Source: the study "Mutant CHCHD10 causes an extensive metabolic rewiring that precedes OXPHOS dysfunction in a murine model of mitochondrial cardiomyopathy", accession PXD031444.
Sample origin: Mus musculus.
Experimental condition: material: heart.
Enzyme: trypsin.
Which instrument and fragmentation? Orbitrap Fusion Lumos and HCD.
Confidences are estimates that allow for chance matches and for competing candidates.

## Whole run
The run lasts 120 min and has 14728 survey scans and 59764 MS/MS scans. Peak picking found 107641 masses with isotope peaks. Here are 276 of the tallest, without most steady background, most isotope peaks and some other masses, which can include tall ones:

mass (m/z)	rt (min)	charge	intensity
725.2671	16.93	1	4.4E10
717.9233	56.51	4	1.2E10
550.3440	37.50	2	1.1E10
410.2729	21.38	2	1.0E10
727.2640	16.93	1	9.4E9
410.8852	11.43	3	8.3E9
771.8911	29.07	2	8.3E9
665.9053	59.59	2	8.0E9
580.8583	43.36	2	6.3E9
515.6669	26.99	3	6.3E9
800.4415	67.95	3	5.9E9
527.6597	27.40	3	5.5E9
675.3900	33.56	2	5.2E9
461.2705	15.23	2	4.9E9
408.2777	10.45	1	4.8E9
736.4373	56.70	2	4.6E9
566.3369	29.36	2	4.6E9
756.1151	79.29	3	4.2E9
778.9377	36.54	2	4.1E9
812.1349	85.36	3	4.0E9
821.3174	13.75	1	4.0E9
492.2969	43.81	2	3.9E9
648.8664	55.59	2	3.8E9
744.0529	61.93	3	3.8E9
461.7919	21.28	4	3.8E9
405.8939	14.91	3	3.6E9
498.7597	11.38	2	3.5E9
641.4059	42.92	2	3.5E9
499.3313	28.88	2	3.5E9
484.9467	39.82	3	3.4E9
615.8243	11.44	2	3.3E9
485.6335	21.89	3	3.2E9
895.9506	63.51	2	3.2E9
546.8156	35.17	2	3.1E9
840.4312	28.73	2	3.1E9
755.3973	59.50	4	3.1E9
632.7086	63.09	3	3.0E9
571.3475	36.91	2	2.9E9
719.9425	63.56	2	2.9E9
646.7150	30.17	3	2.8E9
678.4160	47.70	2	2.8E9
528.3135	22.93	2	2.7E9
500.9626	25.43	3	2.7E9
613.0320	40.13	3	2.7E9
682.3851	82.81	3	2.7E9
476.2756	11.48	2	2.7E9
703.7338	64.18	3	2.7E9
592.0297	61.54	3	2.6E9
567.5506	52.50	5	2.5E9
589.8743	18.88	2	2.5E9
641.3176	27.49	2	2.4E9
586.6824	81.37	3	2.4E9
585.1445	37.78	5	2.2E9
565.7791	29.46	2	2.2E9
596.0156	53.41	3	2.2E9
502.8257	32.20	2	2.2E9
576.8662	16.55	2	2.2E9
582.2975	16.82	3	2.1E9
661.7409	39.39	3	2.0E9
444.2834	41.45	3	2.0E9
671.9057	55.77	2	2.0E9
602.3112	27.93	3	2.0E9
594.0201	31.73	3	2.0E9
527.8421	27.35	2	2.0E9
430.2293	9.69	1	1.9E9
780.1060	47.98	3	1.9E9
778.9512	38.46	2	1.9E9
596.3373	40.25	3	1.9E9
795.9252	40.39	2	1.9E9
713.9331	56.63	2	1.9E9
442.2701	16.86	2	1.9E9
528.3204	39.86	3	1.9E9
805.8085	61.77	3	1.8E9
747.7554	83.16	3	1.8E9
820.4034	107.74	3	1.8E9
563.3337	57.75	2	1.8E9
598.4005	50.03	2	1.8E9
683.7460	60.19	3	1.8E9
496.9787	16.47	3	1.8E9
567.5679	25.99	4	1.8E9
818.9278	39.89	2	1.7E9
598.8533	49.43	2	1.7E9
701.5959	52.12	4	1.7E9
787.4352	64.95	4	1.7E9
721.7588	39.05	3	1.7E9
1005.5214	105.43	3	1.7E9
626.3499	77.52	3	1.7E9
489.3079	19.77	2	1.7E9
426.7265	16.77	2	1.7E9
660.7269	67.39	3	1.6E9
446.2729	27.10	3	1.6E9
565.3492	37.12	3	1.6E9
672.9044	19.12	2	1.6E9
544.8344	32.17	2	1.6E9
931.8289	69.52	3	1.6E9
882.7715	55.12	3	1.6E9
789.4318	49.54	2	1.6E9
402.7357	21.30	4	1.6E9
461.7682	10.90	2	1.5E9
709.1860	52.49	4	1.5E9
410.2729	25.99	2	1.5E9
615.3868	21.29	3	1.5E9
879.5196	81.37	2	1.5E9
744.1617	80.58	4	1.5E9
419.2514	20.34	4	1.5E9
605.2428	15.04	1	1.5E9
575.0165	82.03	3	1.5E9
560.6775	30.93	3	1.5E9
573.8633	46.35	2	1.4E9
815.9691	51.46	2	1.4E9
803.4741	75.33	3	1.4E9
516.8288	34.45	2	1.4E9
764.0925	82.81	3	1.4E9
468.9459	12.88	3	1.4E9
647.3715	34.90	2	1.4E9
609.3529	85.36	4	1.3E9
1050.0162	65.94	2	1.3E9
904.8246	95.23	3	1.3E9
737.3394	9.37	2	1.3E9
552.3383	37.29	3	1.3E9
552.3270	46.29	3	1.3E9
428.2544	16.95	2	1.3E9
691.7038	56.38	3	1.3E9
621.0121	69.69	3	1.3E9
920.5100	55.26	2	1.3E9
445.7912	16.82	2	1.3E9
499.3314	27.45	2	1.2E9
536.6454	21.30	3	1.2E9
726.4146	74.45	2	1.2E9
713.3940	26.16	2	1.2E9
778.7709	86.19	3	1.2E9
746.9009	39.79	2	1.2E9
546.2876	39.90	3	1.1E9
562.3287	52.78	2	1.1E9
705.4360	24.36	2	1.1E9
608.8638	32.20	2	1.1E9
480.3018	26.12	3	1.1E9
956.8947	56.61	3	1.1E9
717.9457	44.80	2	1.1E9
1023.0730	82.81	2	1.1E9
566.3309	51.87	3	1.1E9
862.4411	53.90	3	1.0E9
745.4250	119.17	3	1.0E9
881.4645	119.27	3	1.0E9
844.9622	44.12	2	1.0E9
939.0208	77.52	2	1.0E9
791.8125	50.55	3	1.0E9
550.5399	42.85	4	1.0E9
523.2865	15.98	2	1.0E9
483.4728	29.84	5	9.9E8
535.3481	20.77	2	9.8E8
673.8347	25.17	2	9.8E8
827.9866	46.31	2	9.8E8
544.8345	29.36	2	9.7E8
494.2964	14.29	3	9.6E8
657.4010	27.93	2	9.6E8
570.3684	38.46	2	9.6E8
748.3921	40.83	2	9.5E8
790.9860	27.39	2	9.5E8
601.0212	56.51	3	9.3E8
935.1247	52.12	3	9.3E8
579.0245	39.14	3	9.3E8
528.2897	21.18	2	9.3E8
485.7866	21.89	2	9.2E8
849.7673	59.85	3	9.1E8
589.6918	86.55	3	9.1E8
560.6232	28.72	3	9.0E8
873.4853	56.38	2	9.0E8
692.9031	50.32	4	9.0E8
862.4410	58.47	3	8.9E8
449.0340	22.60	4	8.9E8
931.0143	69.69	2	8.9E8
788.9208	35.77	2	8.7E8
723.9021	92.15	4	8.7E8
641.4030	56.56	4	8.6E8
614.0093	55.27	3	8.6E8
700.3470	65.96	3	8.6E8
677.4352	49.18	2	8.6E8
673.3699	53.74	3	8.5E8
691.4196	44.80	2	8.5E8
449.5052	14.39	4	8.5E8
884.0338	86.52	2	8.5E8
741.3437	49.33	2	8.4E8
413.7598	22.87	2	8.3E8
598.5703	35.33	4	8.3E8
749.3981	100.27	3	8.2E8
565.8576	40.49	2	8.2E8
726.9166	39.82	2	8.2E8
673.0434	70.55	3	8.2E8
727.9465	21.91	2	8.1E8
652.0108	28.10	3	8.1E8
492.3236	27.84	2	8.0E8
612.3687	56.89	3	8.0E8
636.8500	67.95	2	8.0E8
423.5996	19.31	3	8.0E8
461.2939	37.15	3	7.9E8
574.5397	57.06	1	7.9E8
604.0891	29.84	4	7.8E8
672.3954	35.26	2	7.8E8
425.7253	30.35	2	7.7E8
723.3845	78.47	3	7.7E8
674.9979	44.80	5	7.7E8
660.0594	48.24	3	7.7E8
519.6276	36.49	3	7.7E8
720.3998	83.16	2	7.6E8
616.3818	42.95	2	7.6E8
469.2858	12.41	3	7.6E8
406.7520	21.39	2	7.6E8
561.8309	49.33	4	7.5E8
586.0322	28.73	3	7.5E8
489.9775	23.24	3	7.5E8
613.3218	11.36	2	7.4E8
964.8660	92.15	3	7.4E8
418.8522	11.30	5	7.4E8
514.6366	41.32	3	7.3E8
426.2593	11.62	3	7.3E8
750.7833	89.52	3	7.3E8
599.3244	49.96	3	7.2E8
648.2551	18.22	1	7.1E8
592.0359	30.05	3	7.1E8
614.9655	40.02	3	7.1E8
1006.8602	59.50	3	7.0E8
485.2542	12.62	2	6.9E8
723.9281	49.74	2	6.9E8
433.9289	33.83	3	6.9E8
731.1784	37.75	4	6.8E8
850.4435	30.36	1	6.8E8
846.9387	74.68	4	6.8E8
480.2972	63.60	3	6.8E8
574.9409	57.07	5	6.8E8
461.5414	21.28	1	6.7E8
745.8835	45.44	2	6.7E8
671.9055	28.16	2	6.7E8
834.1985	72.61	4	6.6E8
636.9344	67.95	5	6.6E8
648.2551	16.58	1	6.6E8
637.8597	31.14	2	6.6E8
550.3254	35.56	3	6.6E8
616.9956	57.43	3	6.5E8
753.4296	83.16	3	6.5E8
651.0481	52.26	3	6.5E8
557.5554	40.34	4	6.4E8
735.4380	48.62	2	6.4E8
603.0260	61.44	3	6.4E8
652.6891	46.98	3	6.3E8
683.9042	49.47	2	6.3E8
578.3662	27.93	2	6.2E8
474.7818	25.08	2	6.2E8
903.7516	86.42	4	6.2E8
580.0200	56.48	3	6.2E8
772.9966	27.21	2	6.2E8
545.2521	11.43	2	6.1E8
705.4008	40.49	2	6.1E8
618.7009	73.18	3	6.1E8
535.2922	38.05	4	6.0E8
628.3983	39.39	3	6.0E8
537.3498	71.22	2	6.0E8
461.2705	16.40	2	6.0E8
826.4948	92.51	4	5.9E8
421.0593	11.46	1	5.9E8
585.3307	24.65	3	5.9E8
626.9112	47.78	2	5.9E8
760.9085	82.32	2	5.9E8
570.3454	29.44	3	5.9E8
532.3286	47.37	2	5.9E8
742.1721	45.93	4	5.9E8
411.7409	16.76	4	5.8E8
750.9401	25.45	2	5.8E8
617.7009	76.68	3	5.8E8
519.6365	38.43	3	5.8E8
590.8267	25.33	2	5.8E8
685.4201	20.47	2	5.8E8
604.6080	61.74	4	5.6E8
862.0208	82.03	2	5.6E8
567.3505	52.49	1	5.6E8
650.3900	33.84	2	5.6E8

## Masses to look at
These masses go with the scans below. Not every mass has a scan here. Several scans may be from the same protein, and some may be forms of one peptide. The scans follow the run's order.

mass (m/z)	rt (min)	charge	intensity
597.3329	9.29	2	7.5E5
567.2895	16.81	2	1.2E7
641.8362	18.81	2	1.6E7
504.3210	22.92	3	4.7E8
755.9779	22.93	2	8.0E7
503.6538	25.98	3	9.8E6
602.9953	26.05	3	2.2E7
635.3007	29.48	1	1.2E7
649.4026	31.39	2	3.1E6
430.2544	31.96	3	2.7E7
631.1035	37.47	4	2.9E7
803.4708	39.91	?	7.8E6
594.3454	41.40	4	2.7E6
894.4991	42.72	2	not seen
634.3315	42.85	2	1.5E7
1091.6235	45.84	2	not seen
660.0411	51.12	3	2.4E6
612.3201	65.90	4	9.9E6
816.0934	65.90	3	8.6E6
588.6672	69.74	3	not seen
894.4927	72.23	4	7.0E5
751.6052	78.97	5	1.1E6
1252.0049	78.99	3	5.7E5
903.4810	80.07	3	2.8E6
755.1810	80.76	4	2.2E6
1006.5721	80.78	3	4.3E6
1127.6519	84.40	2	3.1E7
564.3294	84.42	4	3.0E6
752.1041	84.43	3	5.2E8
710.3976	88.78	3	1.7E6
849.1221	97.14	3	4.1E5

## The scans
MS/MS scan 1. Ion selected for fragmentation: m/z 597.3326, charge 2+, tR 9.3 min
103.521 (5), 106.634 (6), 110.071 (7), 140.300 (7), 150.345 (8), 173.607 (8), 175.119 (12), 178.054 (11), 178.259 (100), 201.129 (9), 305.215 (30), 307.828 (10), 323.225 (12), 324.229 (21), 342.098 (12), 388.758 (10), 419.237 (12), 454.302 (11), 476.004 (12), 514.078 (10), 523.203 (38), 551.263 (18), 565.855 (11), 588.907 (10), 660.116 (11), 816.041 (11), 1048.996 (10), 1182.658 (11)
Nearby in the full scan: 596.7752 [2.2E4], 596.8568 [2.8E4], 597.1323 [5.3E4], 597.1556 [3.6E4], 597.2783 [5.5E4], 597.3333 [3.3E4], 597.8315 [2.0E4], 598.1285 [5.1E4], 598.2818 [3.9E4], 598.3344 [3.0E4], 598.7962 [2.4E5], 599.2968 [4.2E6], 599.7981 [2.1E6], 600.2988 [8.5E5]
Annotated peaks: none made
What it could be: unassigned

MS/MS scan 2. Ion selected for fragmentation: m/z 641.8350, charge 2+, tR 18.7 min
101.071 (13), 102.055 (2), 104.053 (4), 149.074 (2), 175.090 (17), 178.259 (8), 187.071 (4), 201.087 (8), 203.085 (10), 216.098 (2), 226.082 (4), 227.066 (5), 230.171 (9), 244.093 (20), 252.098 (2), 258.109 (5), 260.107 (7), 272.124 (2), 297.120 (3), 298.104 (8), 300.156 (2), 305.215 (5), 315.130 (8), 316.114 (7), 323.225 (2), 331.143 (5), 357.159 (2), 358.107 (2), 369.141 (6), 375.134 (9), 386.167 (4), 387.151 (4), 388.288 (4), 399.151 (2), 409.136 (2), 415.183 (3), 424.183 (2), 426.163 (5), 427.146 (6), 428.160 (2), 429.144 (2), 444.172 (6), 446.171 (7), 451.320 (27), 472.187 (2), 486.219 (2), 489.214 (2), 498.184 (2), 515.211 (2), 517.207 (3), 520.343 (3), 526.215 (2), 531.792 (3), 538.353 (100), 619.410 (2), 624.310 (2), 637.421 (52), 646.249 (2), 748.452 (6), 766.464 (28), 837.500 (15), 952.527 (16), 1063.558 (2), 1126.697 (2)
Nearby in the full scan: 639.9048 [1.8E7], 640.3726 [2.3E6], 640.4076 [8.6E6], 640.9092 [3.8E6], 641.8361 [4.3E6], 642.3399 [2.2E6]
Annotated peaks:
451.320	y1 +K(tmtpro)
538.353	y2 +S
637.421	y3 +V
766.464	y4 +E
837.500	y5 +A
952.527	y6 +D
203.085	b2 +AM
331.143	b3 +Q
446.171	b4 +D
517.207	b5 +A
646.249	b6 +E
520.343	y2-H2O
619.410	y3-H2O
748.452	y4-H2O
1063.558	y7-NH3
531.792	y7-H2O++
428.160	b4-H2O
429.144	b4-NH3
175.090	a2
489.214	a5
187.071	int(DA)
201.087	int(AE)
216.098	int(QD-CO)
244.093	int(QD)
260.107	int(MQ)
298.104	int(DAE-H2O)
300.156	int(AEV)
315.130	int(QDA)
316.114	int(DAE)
375.134	int(MQD)
415.183	int(DAEV)
444.172	int(QDAE)
101.071	imm. Q
102.055	imm. E
104.053	imm. M
305.215	intact tag
What it could be:
- AMQDAEVSK(tmtpro) | near certain, 99%
Source protein: Stress-70 protein, mitochondrial (Hspa9, P38647)

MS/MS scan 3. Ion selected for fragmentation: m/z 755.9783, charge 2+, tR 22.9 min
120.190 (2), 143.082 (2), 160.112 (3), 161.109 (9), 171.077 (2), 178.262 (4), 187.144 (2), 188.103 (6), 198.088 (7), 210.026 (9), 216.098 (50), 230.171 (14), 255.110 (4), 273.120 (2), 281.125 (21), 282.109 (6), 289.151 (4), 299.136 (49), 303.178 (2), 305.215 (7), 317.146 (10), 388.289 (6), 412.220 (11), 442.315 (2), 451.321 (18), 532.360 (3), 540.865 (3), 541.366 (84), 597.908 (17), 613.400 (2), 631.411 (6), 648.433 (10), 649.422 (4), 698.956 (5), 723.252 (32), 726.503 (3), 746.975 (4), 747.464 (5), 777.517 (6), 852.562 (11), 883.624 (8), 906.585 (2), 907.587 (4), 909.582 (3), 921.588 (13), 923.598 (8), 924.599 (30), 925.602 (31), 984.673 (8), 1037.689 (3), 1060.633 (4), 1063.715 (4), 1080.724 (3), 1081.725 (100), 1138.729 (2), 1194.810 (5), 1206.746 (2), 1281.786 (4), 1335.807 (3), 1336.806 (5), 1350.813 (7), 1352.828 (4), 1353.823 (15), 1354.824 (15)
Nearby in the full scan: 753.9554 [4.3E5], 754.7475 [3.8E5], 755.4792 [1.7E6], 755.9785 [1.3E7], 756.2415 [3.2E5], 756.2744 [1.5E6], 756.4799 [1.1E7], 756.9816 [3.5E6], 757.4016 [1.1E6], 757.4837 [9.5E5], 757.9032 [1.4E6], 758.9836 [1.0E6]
Annotated peaks:
451.321	y1 +K(tmtpro)
883.624	y2 +K(tmtpro)
984.673	y3 +T
1081.725	y4 +P
541.366	y4++
1194.810	y5 +I
597.908	y5++
648.433	y6++ +T
698.956	y7++ +T
216.098	b2 +NT
317.146	b3 +T
1060.633	b7
1063.715	y4-H2O
532.360	y4-H2O++
198.088	b2-H2O
299.136	b3-H2O
412.220	b4-H2O
188.103	a2
289.151	a3
746.975	precursor-H2O++
747.464	precursor-NH3++
613.400	int(PTK(tmtpro)-H2O)
631.411	int(PTK(tmtpro))
305.215	intact tag
What it could be:
- NTTIPTK(tmtpro)K(tmtpro) | near certain, 99%
Source protein: Stress-70 protein, mitochondrial (Hspa9, P38647)

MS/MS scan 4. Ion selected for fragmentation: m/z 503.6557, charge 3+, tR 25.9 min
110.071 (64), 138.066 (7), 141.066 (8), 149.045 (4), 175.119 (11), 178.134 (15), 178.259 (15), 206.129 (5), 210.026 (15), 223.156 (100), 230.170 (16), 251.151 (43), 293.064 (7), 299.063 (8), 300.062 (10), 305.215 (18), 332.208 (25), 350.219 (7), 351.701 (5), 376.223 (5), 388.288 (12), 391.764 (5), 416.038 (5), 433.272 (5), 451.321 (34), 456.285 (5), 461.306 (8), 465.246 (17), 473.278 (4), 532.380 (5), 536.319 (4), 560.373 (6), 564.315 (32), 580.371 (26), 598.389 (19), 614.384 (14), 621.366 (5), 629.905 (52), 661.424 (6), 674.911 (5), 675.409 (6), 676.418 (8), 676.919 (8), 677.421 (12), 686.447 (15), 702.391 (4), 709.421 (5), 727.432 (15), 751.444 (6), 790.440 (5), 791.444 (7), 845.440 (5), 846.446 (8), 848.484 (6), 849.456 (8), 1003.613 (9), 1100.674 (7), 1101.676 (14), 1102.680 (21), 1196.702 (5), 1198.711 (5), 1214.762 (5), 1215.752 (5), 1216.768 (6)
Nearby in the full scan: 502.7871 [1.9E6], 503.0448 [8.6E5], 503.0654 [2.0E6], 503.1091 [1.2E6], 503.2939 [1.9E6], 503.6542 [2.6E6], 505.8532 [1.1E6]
Annotated peaks:
451.321	y1 +K(tmtpro)
598.389	y2 +F
727.432	y3 +E
580.371	y4++ +K(tmtpro)
629.905	y5++ +V
686.447	y6++ +I
251.151	b2 +HI
350.219	b3 +V
391.764	b4++ +K(tmtpro)
456.285	b5++ +E
709.421	y3-H2O
332.208	b3-H2O
223.156	a2
532.380	int(VK(tmtpro))
661.424	int(VK(tmtpro)E)
110.071	imm. H
305.215	intact tag
What it could be:
- HIVK(tmtpro)EFK(tmtpro) | near certain, 99%
Source protein: Stress-70 protein, mitochondrial (Hspa9, P38647)

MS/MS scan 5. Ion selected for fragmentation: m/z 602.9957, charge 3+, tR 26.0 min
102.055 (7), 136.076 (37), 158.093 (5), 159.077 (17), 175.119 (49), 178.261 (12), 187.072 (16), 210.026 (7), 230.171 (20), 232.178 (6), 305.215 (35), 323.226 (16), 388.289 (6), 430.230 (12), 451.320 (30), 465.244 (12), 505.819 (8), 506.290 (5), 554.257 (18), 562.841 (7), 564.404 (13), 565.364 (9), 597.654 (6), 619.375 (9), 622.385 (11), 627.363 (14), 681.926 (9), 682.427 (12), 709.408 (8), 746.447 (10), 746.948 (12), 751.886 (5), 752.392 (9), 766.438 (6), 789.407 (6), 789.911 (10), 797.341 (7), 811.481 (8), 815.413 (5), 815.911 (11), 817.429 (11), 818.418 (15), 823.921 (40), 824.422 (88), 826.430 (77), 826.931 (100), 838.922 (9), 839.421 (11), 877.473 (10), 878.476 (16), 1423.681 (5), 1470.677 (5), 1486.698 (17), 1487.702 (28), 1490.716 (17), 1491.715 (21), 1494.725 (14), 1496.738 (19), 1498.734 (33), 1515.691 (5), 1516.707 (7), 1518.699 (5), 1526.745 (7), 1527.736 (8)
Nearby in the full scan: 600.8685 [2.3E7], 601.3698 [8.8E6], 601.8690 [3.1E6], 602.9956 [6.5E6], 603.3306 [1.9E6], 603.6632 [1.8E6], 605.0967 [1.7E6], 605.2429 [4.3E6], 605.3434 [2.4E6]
Annotated peaks:
175.119	y1 +R
554.257	y4 +YSE
797.341	y6 +NE
465.244	b1 +(tmtpro)-C(cam)
505.819	b3++ +LK(tmtpro)
562.841	b4++ +N
627.363	b5++ +E
158.093	y1-NH3
102.055	imm. E
136.076	imm. Y
305.215	intact tag
What it could be:
- (tmtpro)-C(cam)LK(tmtpro)NEYSER | very likely, 90%
Source protein: COX assembly mitochondrial protein 2 homolog (Cmc2, Q8K199)

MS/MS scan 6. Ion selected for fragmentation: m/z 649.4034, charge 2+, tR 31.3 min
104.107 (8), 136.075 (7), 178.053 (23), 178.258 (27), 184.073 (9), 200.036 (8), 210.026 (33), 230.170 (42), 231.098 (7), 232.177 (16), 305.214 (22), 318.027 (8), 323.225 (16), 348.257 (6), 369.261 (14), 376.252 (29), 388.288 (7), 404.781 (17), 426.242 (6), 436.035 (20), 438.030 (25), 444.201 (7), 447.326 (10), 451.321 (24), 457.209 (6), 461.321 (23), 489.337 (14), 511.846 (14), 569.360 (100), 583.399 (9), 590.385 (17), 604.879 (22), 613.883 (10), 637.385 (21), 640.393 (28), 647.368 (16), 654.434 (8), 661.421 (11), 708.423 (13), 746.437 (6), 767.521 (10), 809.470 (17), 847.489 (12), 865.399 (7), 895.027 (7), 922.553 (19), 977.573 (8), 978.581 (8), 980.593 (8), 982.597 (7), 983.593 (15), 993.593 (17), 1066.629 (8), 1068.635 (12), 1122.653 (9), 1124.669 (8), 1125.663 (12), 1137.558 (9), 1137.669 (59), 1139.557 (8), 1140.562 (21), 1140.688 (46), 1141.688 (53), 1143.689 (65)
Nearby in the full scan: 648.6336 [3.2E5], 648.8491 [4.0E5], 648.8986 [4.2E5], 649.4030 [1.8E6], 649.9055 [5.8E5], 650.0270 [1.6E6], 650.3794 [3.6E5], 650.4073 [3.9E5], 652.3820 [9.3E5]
Annotated peaks:
451.321	y1 +K(tmtpro)
637.385	y3 +GE
708.423	y4 +A
809.470	y5 +T
922.553	y6 +L
376.252	b1 +(tmtpro)-A
489.337	b2 +L
590.385	b3 +T
661.421	b4 +A
847.489	b6 +GE
348.257	a1
640.393	precursor-H2O++
305.214	intact tag
What it could be:
- (tmtpro)-ALTAGEK(tmtpro) | near certain, 99%
Source protein: Guanylate-binding protein 9 (Gbp9, Q8BTS3)

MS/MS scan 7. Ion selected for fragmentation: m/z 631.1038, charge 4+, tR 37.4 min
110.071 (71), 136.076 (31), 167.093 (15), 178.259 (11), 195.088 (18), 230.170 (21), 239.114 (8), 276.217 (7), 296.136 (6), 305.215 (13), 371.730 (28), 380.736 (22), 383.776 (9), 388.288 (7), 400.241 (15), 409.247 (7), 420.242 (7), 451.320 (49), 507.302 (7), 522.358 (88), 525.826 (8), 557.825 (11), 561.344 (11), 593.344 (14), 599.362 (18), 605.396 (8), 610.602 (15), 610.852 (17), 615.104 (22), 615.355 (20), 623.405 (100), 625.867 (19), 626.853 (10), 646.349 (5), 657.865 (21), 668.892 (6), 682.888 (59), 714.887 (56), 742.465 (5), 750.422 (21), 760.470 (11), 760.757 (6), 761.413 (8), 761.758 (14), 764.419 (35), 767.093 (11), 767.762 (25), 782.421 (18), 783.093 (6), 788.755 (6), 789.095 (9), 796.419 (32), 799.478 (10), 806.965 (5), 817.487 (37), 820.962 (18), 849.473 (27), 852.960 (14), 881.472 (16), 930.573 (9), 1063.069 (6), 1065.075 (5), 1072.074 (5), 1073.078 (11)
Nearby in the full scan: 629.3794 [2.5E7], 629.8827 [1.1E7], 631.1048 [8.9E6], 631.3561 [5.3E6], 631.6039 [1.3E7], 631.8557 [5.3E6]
Annotated peaks:
451.320	y1 +K(tmtpro)
522.358	y2 +A
623.405	y3 +T
760.470	y4 +H
380.736	y4++
817.487	y5 +G
409.247	y5++
930.573	y6 +L
507.302	b3++ +(tmtpro)-M(ox)K(tmtpro)E
557.825	b4++ +T
593.344	b5++ +A
657.865	b6++ +E
714.887	b7++ +N
796.419	b8++ +Y
852.960	b9++ +L
881.472	b10++ +G
605.396	y3-H2O
371.730	y4-H2O++
799.478	y5-H2O
400.241	y5-H2O++
615.104	precursor-CH4SO++++
626.853	precursor-NH3++++
167.093	int(GH-CO)
195.088	int(GH)
239.114	int(HT)
296.136	int(GHT)
110.071	imm. H
136.076	imm. Y
305.215	intact tag
615.355	precursor-CH4SO++++ M+1
What it could be:
- (tmtpro)-M(ox)K(tmtpro)ETAENYLGHTAK(tmtpro) | near certain, 99%
Source protein: Stress-70 protein, mitochondrial (Hspa9, P38647)

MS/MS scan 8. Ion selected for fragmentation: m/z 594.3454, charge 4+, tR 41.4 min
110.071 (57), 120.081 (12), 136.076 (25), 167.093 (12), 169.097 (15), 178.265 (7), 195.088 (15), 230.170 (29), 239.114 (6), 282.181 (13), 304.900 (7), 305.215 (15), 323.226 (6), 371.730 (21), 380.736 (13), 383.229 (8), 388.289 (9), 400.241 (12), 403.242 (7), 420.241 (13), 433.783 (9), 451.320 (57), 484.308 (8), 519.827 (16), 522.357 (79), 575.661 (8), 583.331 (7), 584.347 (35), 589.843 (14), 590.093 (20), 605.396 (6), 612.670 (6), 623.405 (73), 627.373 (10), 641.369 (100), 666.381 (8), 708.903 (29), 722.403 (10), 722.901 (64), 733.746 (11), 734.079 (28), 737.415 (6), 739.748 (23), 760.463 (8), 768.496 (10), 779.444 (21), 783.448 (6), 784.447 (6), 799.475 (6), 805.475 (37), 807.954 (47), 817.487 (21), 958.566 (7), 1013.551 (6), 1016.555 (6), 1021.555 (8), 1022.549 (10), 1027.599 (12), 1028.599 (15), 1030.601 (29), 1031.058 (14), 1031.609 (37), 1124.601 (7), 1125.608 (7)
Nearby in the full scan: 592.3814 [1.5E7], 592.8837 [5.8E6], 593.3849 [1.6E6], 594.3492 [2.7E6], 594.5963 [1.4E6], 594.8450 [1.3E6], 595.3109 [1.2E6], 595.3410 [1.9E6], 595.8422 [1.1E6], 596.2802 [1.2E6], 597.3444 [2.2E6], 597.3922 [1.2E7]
Against scan 7, this peptide measures about 147.03 Da lighter. The peaks in common include scan 7's y1, y2, y3, y4, y4++ and y5. Shifted by that mass, divided by the ion's charge: scan 7's b3++ to 433.783 (b2++ here), b4++ to 484.308 (b3++ here), b5++ to 519.827 (b4++ here), b6++ to 584.347 (b5++ here), b7++ to 641.369 (b6++ here).
Annotated peaks:
451.320	y1 +K(tmtpro)
522.357	y2 +A
623.405	y3 +T
760.463	y4 +H
380.736	y4++
817.487	y5 +G
433.783	b2++ +(tmtpro)-K(tmtpro)E
484.308	b3++ +T
519.827	b4++ +A
584.347	b5++ +E
641.369	b6++ +N
722.901	b7++ +Y
779.444	b8++ +L
807.954	b9++ +G
605.396	y3-H2O
371.730	y4-H2O++
799.475	y5-H2O
400.241	y5-H2O++
589.843	precursor-H2O++++
590.093	precursor-NH3++++
167.093	int(GH-CO)
195.088	int(GH)
239.114	int(HT)
110.071	imm. H
136.076	imm. Y
305.215	intact tag
What it could be:
- (tmtpro)-K(tmtpro)ETAENYLGHTAK(tmtpro) | near certain, 99%
Source protein: Stress-70 protein, mitochondrial (Hspa9, P38647)

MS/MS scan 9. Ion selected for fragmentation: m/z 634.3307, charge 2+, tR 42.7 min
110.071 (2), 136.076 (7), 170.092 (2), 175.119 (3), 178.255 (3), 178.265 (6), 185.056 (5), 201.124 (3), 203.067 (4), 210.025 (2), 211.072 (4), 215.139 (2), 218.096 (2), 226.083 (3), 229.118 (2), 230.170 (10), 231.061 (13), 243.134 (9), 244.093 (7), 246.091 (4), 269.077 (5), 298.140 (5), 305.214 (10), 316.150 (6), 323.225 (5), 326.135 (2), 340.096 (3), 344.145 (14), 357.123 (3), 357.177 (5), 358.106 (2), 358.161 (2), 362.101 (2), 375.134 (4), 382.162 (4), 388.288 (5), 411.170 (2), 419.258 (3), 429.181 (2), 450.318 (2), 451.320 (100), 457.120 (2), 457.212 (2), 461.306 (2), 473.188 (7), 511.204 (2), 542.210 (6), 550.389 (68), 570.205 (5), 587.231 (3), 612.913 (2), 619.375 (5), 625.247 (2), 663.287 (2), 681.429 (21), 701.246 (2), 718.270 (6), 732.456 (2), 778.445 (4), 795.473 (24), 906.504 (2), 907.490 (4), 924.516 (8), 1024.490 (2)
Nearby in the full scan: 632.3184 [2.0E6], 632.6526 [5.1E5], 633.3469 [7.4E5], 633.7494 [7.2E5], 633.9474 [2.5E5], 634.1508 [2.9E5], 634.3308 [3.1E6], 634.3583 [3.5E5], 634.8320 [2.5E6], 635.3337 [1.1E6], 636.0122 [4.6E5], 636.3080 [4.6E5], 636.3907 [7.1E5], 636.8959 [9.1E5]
Annotated peaks:
451.320	y1 +K(tmtpro)
550.389	y2 +V
681.429	y3 +M
795.473	y4 +N
924.516	y5 +E
231.061	b2 +DD
344.145	b3 +I
473.188	b4 +E
587.231	b5 +N
718.270	b6 +M
778.445	y4-NH3
906.504	y5-H2O
907.490	y5-NH3
326.135	b3-H2O
570.205	b5-NH3
701.246	b6-NH3
203.067	a2
316.150	a3
201.124	int(DI-CO)
215.139	int(IE-CO)
218.096	int(NM-CO)
226.083	int(EN-H2O)
229.118	int(DI)
243.134	int(IE)
244.093	int(EN)
246.091	int(NM)
357.123	int(ENM-H2O)
357.177	int(IEN)
358.161	int(DIE)
375.134	int(ENM)
305.214	intact tag
What it could be:
- DDIENMVK(tmtpro) | near certain, 99%
Source protein: Stress-70 protein, mitochondrial (Hspa9, P38647)

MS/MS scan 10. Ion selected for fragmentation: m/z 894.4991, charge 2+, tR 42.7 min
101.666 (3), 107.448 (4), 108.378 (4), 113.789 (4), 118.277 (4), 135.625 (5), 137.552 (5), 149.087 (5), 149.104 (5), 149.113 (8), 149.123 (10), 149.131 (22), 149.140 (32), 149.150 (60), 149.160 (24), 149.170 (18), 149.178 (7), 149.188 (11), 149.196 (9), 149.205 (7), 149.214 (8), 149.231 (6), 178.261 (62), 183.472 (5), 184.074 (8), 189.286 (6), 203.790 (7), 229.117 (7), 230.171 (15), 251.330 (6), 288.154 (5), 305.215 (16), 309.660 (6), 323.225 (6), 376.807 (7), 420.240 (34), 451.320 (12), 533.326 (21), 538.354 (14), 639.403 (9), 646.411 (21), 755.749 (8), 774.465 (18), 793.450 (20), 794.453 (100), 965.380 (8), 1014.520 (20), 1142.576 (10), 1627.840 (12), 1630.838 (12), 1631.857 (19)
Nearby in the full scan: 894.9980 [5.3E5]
Annotated peaks:
451.320	y1 +K(tmtpro)
538.354	y2 +S
639.403	y3 +T
1014.520	y6 +SC(cam)Q
1142.576	y7 +Q
420.240	b1 +(tmtpro)-D
533.326	b2 +I
646.411	b3 +L
774.465	b4 +Q
305.215	intact tag
What it could be:
- (tmtpro)-DILQSC(cam)QTSK(tmtpro) | near certain, 99%
Source protein: Multiple inositol polyphosphate phosphatase 1 (Minpp1, Q9Z2L6)

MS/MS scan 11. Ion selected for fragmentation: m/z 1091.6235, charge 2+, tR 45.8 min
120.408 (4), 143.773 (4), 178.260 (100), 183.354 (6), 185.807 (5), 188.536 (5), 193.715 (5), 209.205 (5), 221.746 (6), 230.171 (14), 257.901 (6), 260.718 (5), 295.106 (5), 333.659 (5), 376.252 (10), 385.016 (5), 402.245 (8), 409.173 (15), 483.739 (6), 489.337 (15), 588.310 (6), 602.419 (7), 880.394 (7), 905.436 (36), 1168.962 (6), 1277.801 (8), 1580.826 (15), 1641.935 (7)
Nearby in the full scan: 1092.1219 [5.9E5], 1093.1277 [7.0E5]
Annotated peaks:
402.245	y3 +NIR
588.310	y5 +GE
905.436	y8 +SET
1580.826	y12
376.252	b1 +(tmtpro)-A
489.337	b2 +L
602.419	b3 +L
1277.801	b7
What it could be:
- (tmtpro)-ALLAGK(tmtpro)DSETGENIR | very likely, 90%
Source protein: Stress-70 protein, mitochondrial (Hspa9, P38647)

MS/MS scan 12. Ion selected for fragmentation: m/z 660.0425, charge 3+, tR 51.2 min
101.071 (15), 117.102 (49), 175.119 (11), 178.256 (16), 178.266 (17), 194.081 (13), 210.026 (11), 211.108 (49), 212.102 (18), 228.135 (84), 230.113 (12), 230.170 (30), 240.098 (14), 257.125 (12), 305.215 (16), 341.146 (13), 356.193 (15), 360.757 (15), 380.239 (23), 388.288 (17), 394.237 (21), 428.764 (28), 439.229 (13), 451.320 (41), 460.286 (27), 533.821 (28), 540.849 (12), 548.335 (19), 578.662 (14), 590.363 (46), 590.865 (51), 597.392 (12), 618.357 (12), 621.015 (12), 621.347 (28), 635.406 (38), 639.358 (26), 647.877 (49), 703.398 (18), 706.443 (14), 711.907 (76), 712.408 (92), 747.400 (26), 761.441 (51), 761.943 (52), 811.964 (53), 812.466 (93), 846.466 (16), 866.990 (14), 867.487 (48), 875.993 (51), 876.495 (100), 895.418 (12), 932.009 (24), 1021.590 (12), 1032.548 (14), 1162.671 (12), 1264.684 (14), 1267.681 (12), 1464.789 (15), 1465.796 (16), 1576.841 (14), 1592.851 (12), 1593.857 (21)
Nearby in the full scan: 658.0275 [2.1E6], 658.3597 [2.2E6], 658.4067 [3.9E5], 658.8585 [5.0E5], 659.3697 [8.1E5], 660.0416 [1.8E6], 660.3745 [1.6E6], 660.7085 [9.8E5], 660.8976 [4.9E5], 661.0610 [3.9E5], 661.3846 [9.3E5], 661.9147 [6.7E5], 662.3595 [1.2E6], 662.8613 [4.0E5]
Annotated peaks:
451.320	y1 +K(tmtpro)
635.406	y3 +PS
706.443	y4 +A
460.286	y6++ +GR
533.821	y7++ +F
590.363	y8++ +L
647.877	y9++ +D
711.907	y10++ +Q
761.441	y11++ +V
811.964	y12++ +T
875.993	y13++ +Q
228.135	b2 +VQ
356.193	b3 +Q
639.358	y9-NH3++
703.398	y10-NH3++
866.990	y13-H2O++
867.487	y13-NH3++
211.108	b2-NH3
439.229	b4-H2O
212.102	int(QT-H2O)
230.113	int(QT)
257.125	int(QQ)
101.071	imm. Q
305.215	intact tag
590.865	y8++ M+1
712.408	y10++ M+1
761.943	y11++ M+1
812.466	y12++ M+1
876.495	y13++ M+1
What it could be:
- VQQTVQDLFGRAPSK(tmtpro) | near certain, 99%
Source protein: Stress-70 protein, mitochondrial (Hspa9, P38647)

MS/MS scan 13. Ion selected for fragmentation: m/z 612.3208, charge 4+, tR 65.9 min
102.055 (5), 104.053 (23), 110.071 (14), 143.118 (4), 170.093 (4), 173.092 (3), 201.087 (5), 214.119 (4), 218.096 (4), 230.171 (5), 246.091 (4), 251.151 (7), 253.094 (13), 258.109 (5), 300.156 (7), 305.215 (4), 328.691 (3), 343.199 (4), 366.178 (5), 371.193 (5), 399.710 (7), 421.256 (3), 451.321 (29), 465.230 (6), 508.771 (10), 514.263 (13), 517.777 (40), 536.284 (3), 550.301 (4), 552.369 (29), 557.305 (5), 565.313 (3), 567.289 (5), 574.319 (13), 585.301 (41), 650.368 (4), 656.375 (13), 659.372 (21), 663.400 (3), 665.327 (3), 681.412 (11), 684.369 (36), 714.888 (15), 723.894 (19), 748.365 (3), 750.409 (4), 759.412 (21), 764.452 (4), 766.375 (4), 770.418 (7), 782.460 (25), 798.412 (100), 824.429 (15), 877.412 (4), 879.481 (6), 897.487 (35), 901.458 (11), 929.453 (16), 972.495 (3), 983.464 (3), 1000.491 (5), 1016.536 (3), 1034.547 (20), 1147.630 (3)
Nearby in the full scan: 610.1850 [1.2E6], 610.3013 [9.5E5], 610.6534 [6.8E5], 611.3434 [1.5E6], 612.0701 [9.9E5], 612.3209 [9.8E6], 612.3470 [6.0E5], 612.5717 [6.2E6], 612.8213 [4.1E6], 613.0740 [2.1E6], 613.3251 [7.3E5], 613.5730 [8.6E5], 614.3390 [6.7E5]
Annotated peaks:
451.321	y1 +K(tmtpro)
552.369	y2 +T
681.412	y3 +E
782.460	y4 +T
897.487	y5 +D
1034.547	y6 +H
517.777	y6++
1147.630	y7 +I
574.319	y7++
659.372	y9++ +GI
723.894	y10++ +E
759.412	y11++ +A
514.263	b4
585.301	b5 +A
684.369	b6 +V
798.412	b7 +N
399.710	b7++
929.453	b8 +M
465.230	b8++
1000.491	b9 +A
663.400	y3-H2O
764.452	y4-H2O
879.481	y5-H2O
1016.536	y6-H2O
508.771	y6-H2O++
565.313	y7-H2O++
650.368	y9-H2O++
714.888	y10-H2O++
750.409	y11-H2O++
567.289	b5-H2O
983.464	b9-NH3
102.055	a1
557.305	a5
656.375	a6
770.418	a7
901.458	a8
972.495	a9
173.092	int(EA-CO)
201.087	int(EA)
214.119	int(VN)
218.096	int(NM-CO)
246.091	int(NM)
251.151	int(IH)
253.094	int(HD)
258.109	int(AEG)
300.156	int(VEA)
366.178	int(IHD)
371.193	int(AEGI)
421.256	int(GIIH)
104.053	imm. M
110.071	imm. H
305.215	intact tag
What it could be:
- ERVEAVNMAEGIIHDTETK(tmtpro) | near certain, 98%
Source protein: Stress-70 protein, mitochondrial (Hspa9, P38647)

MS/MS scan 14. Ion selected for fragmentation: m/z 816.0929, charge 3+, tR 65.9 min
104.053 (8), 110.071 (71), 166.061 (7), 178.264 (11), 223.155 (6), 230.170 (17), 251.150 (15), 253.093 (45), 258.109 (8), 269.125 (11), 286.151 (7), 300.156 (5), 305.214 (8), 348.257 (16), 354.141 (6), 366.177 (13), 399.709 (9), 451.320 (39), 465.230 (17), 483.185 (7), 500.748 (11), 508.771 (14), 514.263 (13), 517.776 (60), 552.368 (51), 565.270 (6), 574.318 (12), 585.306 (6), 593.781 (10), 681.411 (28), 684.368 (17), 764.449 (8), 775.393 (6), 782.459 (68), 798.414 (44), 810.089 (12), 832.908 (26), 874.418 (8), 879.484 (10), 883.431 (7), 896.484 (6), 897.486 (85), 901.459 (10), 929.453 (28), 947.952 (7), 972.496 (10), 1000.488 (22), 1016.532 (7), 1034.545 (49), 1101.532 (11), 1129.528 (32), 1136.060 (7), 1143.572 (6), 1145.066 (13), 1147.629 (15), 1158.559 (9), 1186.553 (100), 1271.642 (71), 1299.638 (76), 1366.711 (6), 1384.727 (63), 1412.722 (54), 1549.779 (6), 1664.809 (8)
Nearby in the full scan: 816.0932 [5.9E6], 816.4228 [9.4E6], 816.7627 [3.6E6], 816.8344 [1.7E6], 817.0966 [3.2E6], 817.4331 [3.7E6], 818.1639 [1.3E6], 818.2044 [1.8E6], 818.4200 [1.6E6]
The same neutral mass as scan 13, at another charge and at about the same time. The peaks in common include scan 13's y2, y3, y4, y5, y6, y6++, y7 and y7++.
Annotated peaks:
451.320	y1 +K(tmtpro)
552.368	y2 +T
681.411	y3 +E
782.459	y4 +T
897.486	y5 +D
1034.545	y6 +H
517.776	y6++
1147.629	y7 +I
574.318	y7++
286.151	b2 +ER
514.263	b4 +VE
585.306	b5 +A
684.368	b6 +V
798.414	b7 +N
399.709	b7++
929.453	b8 +M
465.230	b8++
1000.488	b9 +A
500.748	b9++
1129.528	b10 +E
565.270	b10++
1186.553	b11 +G
593.781	b11++
1299.638	b12 +I
1412.722	b13 +I
1549.779	b14 +H
775.393	b14++
1664.809	b15 +D
832.908	b15++
883.431	b16++ +T
947.952	b17++ +E
764.449	y4-H2O
1016.532	y6-H2O
508.771	y6-H2O++
269.125	b2-NH3
874.418	b16-H2O++
901.459	a8
972.496	a9
1101.532	a10
1158.559	a11
1271.642	a12
1384.727	a13
810.089	precursor-H2O+++
223.155	int(IH-CO)
251.150	int(IH)
253.093	int(HD)
258.109	int(AEG)
300.156	int(VEA)
354.141	int(HDT)
366.177	int(IHD)
483.185	int(HDTE)
104.053	imm. M
110.071	imm. H
305.214	intact tag
What it could be:
- ERVEAVNMAEGIIHDTETK(tmtpro) | very likely, 95%
- REVEAVNMAEGIIHDTETK(tmtpro) | long shot, 5%
The peaks leave doubt about the order of one residue pair.
Source protein: Stress-70 protein, mitochondrial (Hspa9, P38647)

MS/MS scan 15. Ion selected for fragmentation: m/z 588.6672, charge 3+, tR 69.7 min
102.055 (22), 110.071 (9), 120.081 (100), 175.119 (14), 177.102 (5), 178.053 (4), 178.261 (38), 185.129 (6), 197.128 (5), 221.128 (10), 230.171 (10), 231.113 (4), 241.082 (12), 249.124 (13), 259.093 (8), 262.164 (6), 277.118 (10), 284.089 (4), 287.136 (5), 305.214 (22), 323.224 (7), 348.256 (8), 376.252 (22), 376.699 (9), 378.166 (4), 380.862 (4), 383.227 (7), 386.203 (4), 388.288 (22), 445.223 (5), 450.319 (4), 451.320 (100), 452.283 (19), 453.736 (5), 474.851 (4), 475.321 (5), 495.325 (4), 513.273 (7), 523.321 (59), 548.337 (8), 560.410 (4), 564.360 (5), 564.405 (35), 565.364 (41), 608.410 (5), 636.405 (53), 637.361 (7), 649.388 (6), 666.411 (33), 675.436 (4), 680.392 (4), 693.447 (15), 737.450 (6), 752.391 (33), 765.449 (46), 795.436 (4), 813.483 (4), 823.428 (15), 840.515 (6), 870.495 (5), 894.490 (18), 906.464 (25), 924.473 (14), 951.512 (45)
Annotated peaks:
451.320	y1 +K(tmtpro)
565.364	y2 +N
666.411	y3 +T
813.483	y4 +F
870.495	y5 +G
376.252	b1 +(tmtpro)-A
523.321	b2 +F
636.405	b3 +L
765.449	b4 +E
894.490	b5 +E
951.512	b6 +G
548.337	y2-NH3
649.388	y3-NH3
348.256	a1
495.325	a2
608.410	a3
737.450	a4
221.128	int(FT-CO)
231.113	int(FT-H2O)
241.082	int(EE-H2O)
249.124	int(FT)
259.093	int(EE)
102.055	imm. E
120.081	imm. F
305.214	intact tag
What it could be:
- (tmtpro)-AFLEEGFTNK(tmtpro) | near certain, 99%
Source protein: Guanylate-binding protein 9 (Gbp9, Q8BTS3)

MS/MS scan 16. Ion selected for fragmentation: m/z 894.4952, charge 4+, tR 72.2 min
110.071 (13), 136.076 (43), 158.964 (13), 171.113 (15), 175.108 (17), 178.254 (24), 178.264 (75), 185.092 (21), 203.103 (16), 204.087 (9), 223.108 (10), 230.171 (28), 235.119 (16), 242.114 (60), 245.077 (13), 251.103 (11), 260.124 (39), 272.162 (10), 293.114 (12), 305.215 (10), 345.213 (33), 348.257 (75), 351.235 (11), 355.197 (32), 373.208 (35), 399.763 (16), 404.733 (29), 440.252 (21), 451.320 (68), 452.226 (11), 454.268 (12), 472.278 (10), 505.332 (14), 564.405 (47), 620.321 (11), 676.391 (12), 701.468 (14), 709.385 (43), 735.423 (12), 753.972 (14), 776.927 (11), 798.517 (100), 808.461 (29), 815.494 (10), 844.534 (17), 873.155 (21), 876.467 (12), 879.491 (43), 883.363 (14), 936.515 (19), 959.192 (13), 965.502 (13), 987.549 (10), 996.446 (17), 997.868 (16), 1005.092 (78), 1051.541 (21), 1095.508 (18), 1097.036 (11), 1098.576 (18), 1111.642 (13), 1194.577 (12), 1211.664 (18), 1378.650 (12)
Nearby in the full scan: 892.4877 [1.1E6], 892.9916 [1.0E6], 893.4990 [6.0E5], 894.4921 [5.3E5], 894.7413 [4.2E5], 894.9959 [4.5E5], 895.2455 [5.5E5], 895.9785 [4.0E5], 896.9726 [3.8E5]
Annotated peaks: none made
What it could be: unidentified

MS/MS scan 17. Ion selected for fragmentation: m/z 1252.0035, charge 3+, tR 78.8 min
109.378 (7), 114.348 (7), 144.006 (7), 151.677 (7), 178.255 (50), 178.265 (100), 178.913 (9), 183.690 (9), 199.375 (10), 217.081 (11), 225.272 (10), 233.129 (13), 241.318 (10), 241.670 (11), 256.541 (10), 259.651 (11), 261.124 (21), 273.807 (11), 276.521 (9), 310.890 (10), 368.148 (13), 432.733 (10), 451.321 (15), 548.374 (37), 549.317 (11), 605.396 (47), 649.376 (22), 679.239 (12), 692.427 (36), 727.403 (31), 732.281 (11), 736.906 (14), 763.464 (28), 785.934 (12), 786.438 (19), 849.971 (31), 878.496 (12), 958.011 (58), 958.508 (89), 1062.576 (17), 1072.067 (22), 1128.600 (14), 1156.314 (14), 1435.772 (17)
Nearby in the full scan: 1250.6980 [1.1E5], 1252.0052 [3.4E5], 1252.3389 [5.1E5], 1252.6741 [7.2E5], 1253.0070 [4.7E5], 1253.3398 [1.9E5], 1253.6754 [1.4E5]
Annotated peaks:
451.321	y1 +K(tmtpro)
548.374	y2 +P
605.396	y3 +G
692.427	y4 +S
763.464	y5 +A
878.496	y6 +D
549.317	b4++
649.376	b6++ +LS
849.971	b10++
958.011	b12++ +TD
1435.772	y11-CH4SO
727.403	b8-H2O++
1062.576	b14-H2O++
958.508	b12++ M+1
What it could be:
- (tmtpro)-AK(tmtpro)C(cam)ELSSSVQTDINLPYLTM(ox)DASGPK(tmtpro) | very likely, 90%
Source protein: Stress-70 protein, mitochondrial (Hspa9, P38647)

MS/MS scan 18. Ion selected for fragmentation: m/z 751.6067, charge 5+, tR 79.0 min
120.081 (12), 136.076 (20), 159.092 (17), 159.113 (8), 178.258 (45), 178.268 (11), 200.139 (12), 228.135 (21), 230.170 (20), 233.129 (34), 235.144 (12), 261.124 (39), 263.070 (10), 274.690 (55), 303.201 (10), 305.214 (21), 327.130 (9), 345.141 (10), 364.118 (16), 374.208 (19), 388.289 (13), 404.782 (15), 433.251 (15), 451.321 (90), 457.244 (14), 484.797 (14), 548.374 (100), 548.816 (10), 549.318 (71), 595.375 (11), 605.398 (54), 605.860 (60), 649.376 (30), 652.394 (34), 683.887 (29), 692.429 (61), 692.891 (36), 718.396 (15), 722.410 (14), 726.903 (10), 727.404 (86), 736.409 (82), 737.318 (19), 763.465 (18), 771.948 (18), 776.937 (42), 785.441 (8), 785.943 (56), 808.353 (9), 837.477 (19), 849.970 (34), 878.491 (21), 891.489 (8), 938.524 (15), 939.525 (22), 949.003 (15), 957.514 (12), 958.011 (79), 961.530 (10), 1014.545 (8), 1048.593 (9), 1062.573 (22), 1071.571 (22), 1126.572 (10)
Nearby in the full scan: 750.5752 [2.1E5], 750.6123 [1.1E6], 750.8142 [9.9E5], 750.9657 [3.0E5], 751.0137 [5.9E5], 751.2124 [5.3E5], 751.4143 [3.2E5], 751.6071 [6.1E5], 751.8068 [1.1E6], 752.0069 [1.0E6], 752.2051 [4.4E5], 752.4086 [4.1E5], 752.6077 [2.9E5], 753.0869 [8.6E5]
The same neutral mass as scan 17, at another charge and at about the same time. Shared peaks include scan 17's b10++, b12++, y1, y2, y3, y4, y5 and y6.
Annotated peaks:
451.321	y1 +K(tmtpro)
548.374	y2 +P
274.690	y2++
605.398	y3 +G
303.201	y3++
692.429	y4 +S
763.465	y5 +A
878.491	y6 +D
1126.572	y8 +TM(ox)
404.782	b2++ +(tmtpro)-AK(tmtpro)
484.797	b3++ +C(cam)
549.318	b4++ +E
605.860	b5++ +L
649.376	b6++ +S
692.891	b7++ +S
736.409	b8++ +S
785.943	b9++ +V
849.970	b10++ +Q
958.011	b12++ +TD
1014.545	b13++ +I
1071.571	b14++ +N
961.530	y7-CH4SO
683.887	b7-H2O++
727.404	b8-H2O++
776.937	b9-H2O++
891.489	b11-H2O++
949.003	b12-H2O++
1062.573	b14-H2O++
200.139	int(VQ-CO)
228.135	int(VQ)
233.129	int(PY-CO)
261.124	int(PY)
263.070	int(M(ox)D)
327.130	int(QTD-H2O)
345.141	int(QTD)
364.118	int(TM(ox)D)
374.208	int(LPY)
737.318	int(PYLTM(ox)D)
136.076	imm. Y
305.214	intact tag
What it could be:
- (tmtpro)-AK(tmtpro)C(cam)ELSSSVQTDINLPYLTM(ox)DASGPK(tmtpro) | near certain, 99%
Source protein: Stress-70 protein, mitochondrial (Hspa9, P38647)

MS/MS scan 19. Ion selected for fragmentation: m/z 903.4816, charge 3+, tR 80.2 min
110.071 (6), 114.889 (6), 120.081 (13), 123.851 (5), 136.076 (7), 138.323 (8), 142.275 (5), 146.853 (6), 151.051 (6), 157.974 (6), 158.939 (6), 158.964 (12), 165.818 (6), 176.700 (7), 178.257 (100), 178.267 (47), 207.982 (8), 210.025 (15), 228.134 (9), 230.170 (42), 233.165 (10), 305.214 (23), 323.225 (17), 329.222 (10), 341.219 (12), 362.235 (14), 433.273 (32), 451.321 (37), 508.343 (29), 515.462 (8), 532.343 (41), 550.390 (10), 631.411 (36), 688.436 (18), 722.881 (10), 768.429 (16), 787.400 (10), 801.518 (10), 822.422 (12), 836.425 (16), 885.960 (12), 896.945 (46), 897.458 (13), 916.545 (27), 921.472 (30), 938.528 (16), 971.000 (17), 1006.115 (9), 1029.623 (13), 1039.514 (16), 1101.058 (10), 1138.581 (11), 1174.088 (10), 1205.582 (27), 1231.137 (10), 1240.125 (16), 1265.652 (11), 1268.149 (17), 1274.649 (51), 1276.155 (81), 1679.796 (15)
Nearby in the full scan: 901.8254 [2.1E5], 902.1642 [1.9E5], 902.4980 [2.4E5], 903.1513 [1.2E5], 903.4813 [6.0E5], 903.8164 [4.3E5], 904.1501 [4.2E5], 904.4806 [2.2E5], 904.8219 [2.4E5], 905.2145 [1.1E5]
Annotated peaks: none made
What it could be: no reliable match

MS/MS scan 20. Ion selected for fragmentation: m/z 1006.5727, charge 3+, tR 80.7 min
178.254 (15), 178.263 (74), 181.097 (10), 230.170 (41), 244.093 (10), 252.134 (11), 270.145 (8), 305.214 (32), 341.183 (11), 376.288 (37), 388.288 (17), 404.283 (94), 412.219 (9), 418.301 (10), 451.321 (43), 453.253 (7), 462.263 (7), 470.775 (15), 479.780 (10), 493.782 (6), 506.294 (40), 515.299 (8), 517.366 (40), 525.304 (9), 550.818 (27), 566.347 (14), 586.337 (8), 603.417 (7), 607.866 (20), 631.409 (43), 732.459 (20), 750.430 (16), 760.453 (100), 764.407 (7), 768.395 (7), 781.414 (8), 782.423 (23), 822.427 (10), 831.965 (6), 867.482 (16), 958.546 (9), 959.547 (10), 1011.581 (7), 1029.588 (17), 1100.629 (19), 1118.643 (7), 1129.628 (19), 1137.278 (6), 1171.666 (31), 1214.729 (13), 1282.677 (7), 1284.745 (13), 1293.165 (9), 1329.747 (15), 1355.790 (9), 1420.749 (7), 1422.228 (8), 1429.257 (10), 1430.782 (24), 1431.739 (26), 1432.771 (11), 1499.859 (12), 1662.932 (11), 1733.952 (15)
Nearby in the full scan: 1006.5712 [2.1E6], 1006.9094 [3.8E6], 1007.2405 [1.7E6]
Annotated peaks:
451.321	y1 +K(tmtpro)
566.347	y2 +D
782.423	y4 +SE
1214.729	y5 +K(tmtpro)
607.866	y5++
1329.747	y6 +D
1499.859	y8 +GL
750.430	y8++
1662.932	y9 +Y
831.965	y9++
1733.952	y10 +A
867.482	y10++
959.547	y12++ +AL
1129.628	y16++
404.283	b1 +(tmtpro)-V
517.366	b2 +I
631.409	b3 +N
760.453	b4 +E
958.546	b6 +PT
1029.588	b7 +A
1100.629	b8 +A
1171.666	b9 +A
1284.745	b10 +L
1355.790	b11 +A
1118.643	b16++
764.407	y4-H2O
1011.581	b7-H2O
376.288	a1
603.417	a3
732.459	a4
244.093	int(NE)
252.134	int(PTA-H2O)
270.145	int(PTA)
341.183	int(PTAA)
412.219	int(PTAAA)
525.304	int(PTAAAL)
305.214	intact tag
What it could be:
- (tmtpro)-VINEPTAAALAYGLDK(tmtpro)SEDK(tmtpro) | near certain, 99%
Source protein: Stress-70 protein, mitochondrial (Hspa9, P38647)

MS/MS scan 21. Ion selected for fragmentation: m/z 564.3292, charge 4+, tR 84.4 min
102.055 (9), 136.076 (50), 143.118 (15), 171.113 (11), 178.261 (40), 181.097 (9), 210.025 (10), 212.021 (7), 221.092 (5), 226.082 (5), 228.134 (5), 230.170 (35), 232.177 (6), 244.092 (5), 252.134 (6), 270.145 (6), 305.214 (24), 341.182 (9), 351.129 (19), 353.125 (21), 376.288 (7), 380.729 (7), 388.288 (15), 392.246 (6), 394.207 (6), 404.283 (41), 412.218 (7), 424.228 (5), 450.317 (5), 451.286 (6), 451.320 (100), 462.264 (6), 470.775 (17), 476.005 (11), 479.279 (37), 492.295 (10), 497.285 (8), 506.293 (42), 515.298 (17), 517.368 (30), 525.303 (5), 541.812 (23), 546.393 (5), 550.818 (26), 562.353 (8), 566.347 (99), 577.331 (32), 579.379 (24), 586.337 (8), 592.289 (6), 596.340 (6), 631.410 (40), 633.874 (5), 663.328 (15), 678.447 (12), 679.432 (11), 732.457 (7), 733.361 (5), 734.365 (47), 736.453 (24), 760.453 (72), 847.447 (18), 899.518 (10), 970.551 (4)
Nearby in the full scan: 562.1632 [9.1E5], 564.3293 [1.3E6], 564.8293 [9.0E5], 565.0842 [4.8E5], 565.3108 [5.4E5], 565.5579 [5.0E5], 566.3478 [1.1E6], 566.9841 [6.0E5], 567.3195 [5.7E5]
Compared with scan 20, this peptide measures about 763.41 Da lighter. Recurring here: scan 20's b1, b2, b3, b4, y1 and y2. Shifted by that mass: that scan's y8 to 736.453 (y4 here), y9 to 899.518 (y5 here), y10 to 970.551 (y6 here).
Annotated peaks:
451.320	y1 +K(tmtpro)
566.347	y2 +D
679.432	y3 +L
736.453	y4 +G
899.518	y5 +Y
970.551	y6 +A
404.283	b1 +(tmtpro)-V
517.368	b2 +I
631.410	b3 +N
760.453	b4 +E
376.288	a1
732.457	a4
143.118	int(GL-CO)
171.113	int(GL)
221.092	int(YG)
226.082	int(NE-H2O)
228.134	int(IN)
244.092	int(NE)
252.134	int(PTA-H2O)
270.145	int(PTA)
341.182	int(PTAA)
412.218	int(PTAAA)
525.303	int(PTAAAL)
102.055	imm. E
136.076	imm. Y
305.214	intact tag
What it could be:
- (tmtpro)-VINEPTAAALAYGLDK(tmtpro) | near certain, 99%
Source protein: Stress-70 protein, mitochondrial (Hspa9, P38647)

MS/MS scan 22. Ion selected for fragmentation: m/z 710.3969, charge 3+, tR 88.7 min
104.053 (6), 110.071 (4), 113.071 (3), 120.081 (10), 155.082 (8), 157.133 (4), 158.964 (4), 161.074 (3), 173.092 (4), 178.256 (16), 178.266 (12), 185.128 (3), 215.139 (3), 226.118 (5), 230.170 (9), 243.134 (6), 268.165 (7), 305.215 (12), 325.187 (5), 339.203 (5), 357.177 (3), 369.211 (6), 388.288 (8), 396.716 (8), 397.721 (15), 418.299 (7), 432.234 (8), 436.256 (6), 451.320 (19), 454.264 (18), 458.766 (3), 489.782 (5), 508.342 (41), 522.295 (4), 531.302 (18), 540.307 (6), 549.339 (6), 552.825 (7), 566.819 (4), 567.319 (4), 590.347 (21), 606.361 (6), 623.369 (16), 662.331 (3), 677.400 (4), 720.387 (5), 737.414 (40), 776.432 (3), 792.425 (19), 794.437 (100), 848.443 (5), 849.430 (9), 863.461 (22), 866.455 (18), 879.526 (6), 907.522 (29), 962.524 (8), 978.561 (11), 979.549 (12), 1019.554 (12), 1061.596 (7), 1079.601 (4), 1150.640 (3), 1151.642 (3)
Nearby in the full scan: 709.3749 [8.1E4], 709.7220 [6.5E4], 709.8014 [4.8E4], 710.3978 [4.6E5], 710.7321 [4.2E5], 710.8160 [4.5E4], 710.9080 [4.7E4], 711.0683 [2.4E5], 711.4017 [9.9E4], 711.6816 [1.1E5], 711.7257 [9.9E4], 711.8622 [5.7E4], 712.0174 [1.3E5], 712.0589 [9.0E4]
Annotated peaks:
451.320	y1 +K(tmtpro)
508.342	y2 +G
623.369	y3 +D
369.211	y4++ +N
866.455	y5 +E
418.299	b1 +(tmtpro)-I
590.347	b3 +GD
737.414	b4 +F
794.437	b5 +G
907.522	b6 +L
978.561	b7 +A
1079.601	b8 +T
1150.640	b9 +A
720.387	y4-NH3
848.443	y5-H2O
849.430	y5-NH3
776.432	b5-H2O
1061.596	b8-H2O
879.526	a6
155.082	int(AT-H2O)
157.133	int(LA-CO)
173.092	int(AT)
185.128	int(LA)
215.139	int(LE-CO)
243.134	int(LE)
357.177	int(LEN)
120.081	imm. F
305.215	intact tag
1151.642	b9 M+1
What it could be:
- (tmtpro)-IGDFGLATALENDGK(tmtpro) | near certain, 99%
Source protein: Interferon-induced, double-stranded RNA-activated protein kinase (Eif2ak2, Q03963)

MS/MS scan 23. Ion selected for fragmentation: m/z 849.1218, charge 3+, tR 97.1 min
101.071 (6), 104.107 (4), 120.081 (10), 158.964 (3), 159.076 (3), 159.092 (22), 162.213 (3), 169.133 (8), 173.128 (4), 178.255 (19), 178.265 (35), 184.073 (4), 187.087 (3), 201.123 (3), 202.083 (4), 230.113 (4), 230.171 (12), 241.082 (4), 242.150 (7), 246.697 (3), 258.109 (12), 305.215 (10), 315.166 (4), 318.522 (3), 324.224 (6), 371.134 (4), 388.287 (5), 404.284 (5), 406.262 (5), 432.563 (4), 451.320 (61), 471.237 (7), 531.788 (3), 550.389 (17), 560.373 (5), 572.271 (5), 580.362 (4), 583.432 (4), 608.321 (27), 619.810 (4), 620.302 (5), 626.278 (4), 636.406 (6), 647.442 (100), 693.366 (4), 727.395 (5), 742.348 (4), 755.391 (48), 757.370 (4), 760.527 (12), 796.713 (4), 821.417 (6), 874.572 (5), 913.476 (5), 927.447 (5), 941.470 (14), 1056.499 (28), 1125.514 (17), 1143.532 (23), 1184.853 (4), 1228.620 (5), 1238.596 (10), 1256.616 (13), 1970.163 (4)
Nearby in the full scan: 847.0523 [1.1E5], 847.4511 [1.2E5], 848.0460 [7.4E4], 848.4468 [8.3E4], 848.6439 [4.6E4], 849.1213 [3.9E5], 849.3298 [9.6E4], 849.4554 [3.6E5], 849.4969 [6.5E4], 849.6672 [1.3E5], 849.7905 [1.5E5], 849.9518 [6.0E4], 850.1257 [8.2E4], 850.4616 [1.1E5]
Annotated peaks:
451.320	y1 +K(tmtpro)
550.389	y2 +V
647.442	y3 +P
324.224	y3++
760.527	y4 +L
874.572	y5 +N
406.262	b1 +(tmtpro)-T
608.321	b3 +SD
755.391	b4 +F
941.470	b5 +W
1056.499	b6 +D
1143.532	b7 +S
1256.616	b8 +L
1125.514	b7-H2O
1238.596	b8-H2O
727.395	a4
913.476	a5
1228.620	a8
159.076	int(AS)
173.128	int(SL-CO)
184.073	int(SN-H2O)
201.123	int(SL)
202.083	int(SN)
230.113	int(QE-CO)
242.150	int(LQ)
258.109	int(QE)
315.166	int(SNL)
101.071	imm. Q
120.081	imm. F
159.092	imm. W
305.215	intact tag
What it could be:
- (tmtpro)-TSDFWDSLQEASNLPVK(tmtpro) | near certain, 99%
Source protein: Glutamyl aminopeptidase (Enpep, P16406)

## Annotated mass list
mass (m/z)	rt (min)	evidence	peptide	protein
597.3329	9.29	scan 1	no label	-
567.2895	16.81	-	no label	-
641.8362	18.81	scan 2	AMQDAEVSK(tmtpro)	Hspa9
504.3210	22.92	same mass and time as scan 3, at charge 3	NTTIPTK(tmtpro)K(tmtpro)	Hspa9
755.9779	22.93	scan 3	NTTIPTK(tmtpro)K(tmtpro)	Hspa9
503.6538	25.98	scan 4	HIVK(tmtpro)EFK(tmtpro)	Hspa9
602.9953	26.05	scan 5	(tmtpro)-C(cam)LK(tmtpro)NEYSER	Cmc2
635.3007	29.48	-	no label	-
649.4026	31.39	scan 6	(tmtpro)-ALTAGEK(tmtpro)	Gbp9
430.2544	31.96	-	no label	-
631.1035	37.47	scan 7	(tmtpro)-M(ox)K(tmtpro)ETAENYLGHTAK(tmtpro)	Hspa9
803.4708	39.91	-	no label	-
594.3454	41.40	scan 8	(tmtpro)-K(tmtpro)ETAENYLGHTAK(tmtpro)	Hspa9
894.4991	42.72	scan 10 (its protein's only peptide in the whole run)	(tmtpro)-DILQSC(cam)QTSK(tmtpro)	Minpp1 (rests on one peptide)
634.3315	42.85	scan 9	DDIENMVK(tmtpro)	Hspa9
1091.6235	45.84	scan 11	(tmtpro)-ALLAGK(tmtpro)DSETGENIR	Hspa9
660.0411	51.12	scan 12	VQQTVQDLFGRAPSK(tmtpro)	Hspa9
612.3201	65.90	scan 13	ERVEAVNMAEGIIHDTETK(tmtpro)	Hspa9
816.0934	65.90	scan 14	ERVEAVNMAEGIIHDTETK(tmtpro)	Hspa9
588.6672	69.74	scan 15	(tmtpro)-AFLEEGFTNK(tmtpro)	Gbp9
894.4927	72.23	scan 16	no label	-
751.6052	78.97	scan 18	(tmtpro)-AK(tmtpro)C(cam)ELSSSVQTDINLPYLTM(ox)DASGPK(tmtpro)	Hspa9
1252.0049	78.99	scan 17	(tmtpro)-AK(tmtpro)C(cam)ELSSSVQTDINLPYLTM(ox)DASGPK(tmtpro)	Hspa9
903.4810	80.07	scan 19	no label	-
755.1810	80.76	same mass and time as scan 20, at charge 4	(tmtpro)-VINEPTAAALAYGLDK(tmtpro)SEDK(tmtpro)	Hspa9
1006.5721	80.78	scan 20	(tmtpro)-VINEPTAAALAYGLDK(tmtpro)SEDK(tmtpro)	Hspa9
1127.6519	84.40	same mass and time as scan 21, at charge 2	(tmtpro)-VINEPTAAALAYGLDK(tmtpro)	Hspa9
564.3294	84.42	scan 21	(tmtpro)-VINEPTAAALAYGLDK(tmtpro)	Hspa9
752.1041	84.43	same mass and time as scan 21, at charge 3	(tmtpro)-VINEPTAAALAYGLDK(tmtpro)	Hspa9
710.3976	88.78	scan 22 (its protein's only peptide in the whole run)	(tmtpro)-IGDFGLATALENDGK(tmtpro)	Eif2ak2 (rests on one peptide)
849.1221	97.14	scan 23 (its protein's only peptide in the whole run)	(tmtpro)-TSDFWDSLQEASNLPVK(tmtpro)	Enpep (rests on one peptide)

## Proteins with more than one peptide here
- Scans 2, 3, 4, 7, 8, 9, 11, 12, 13, 14, 17, 18, 20 and 21: 12 peptides of Stress-70 protein, mitochondrial (Hspa9, P38647). These scans cover residues 174-187, 219-238, 285-291, 315-340, 369-377, 395-409, 461-468, 556-563, 577-595 and 620-634 of its 679 residues.
- Scans 6 and 15: 2 peptides of Guanylate-binding protein 9 (Gbp9, Q8BTS3). These scans cover residues 476-482 and 554-563 of its 619 residues.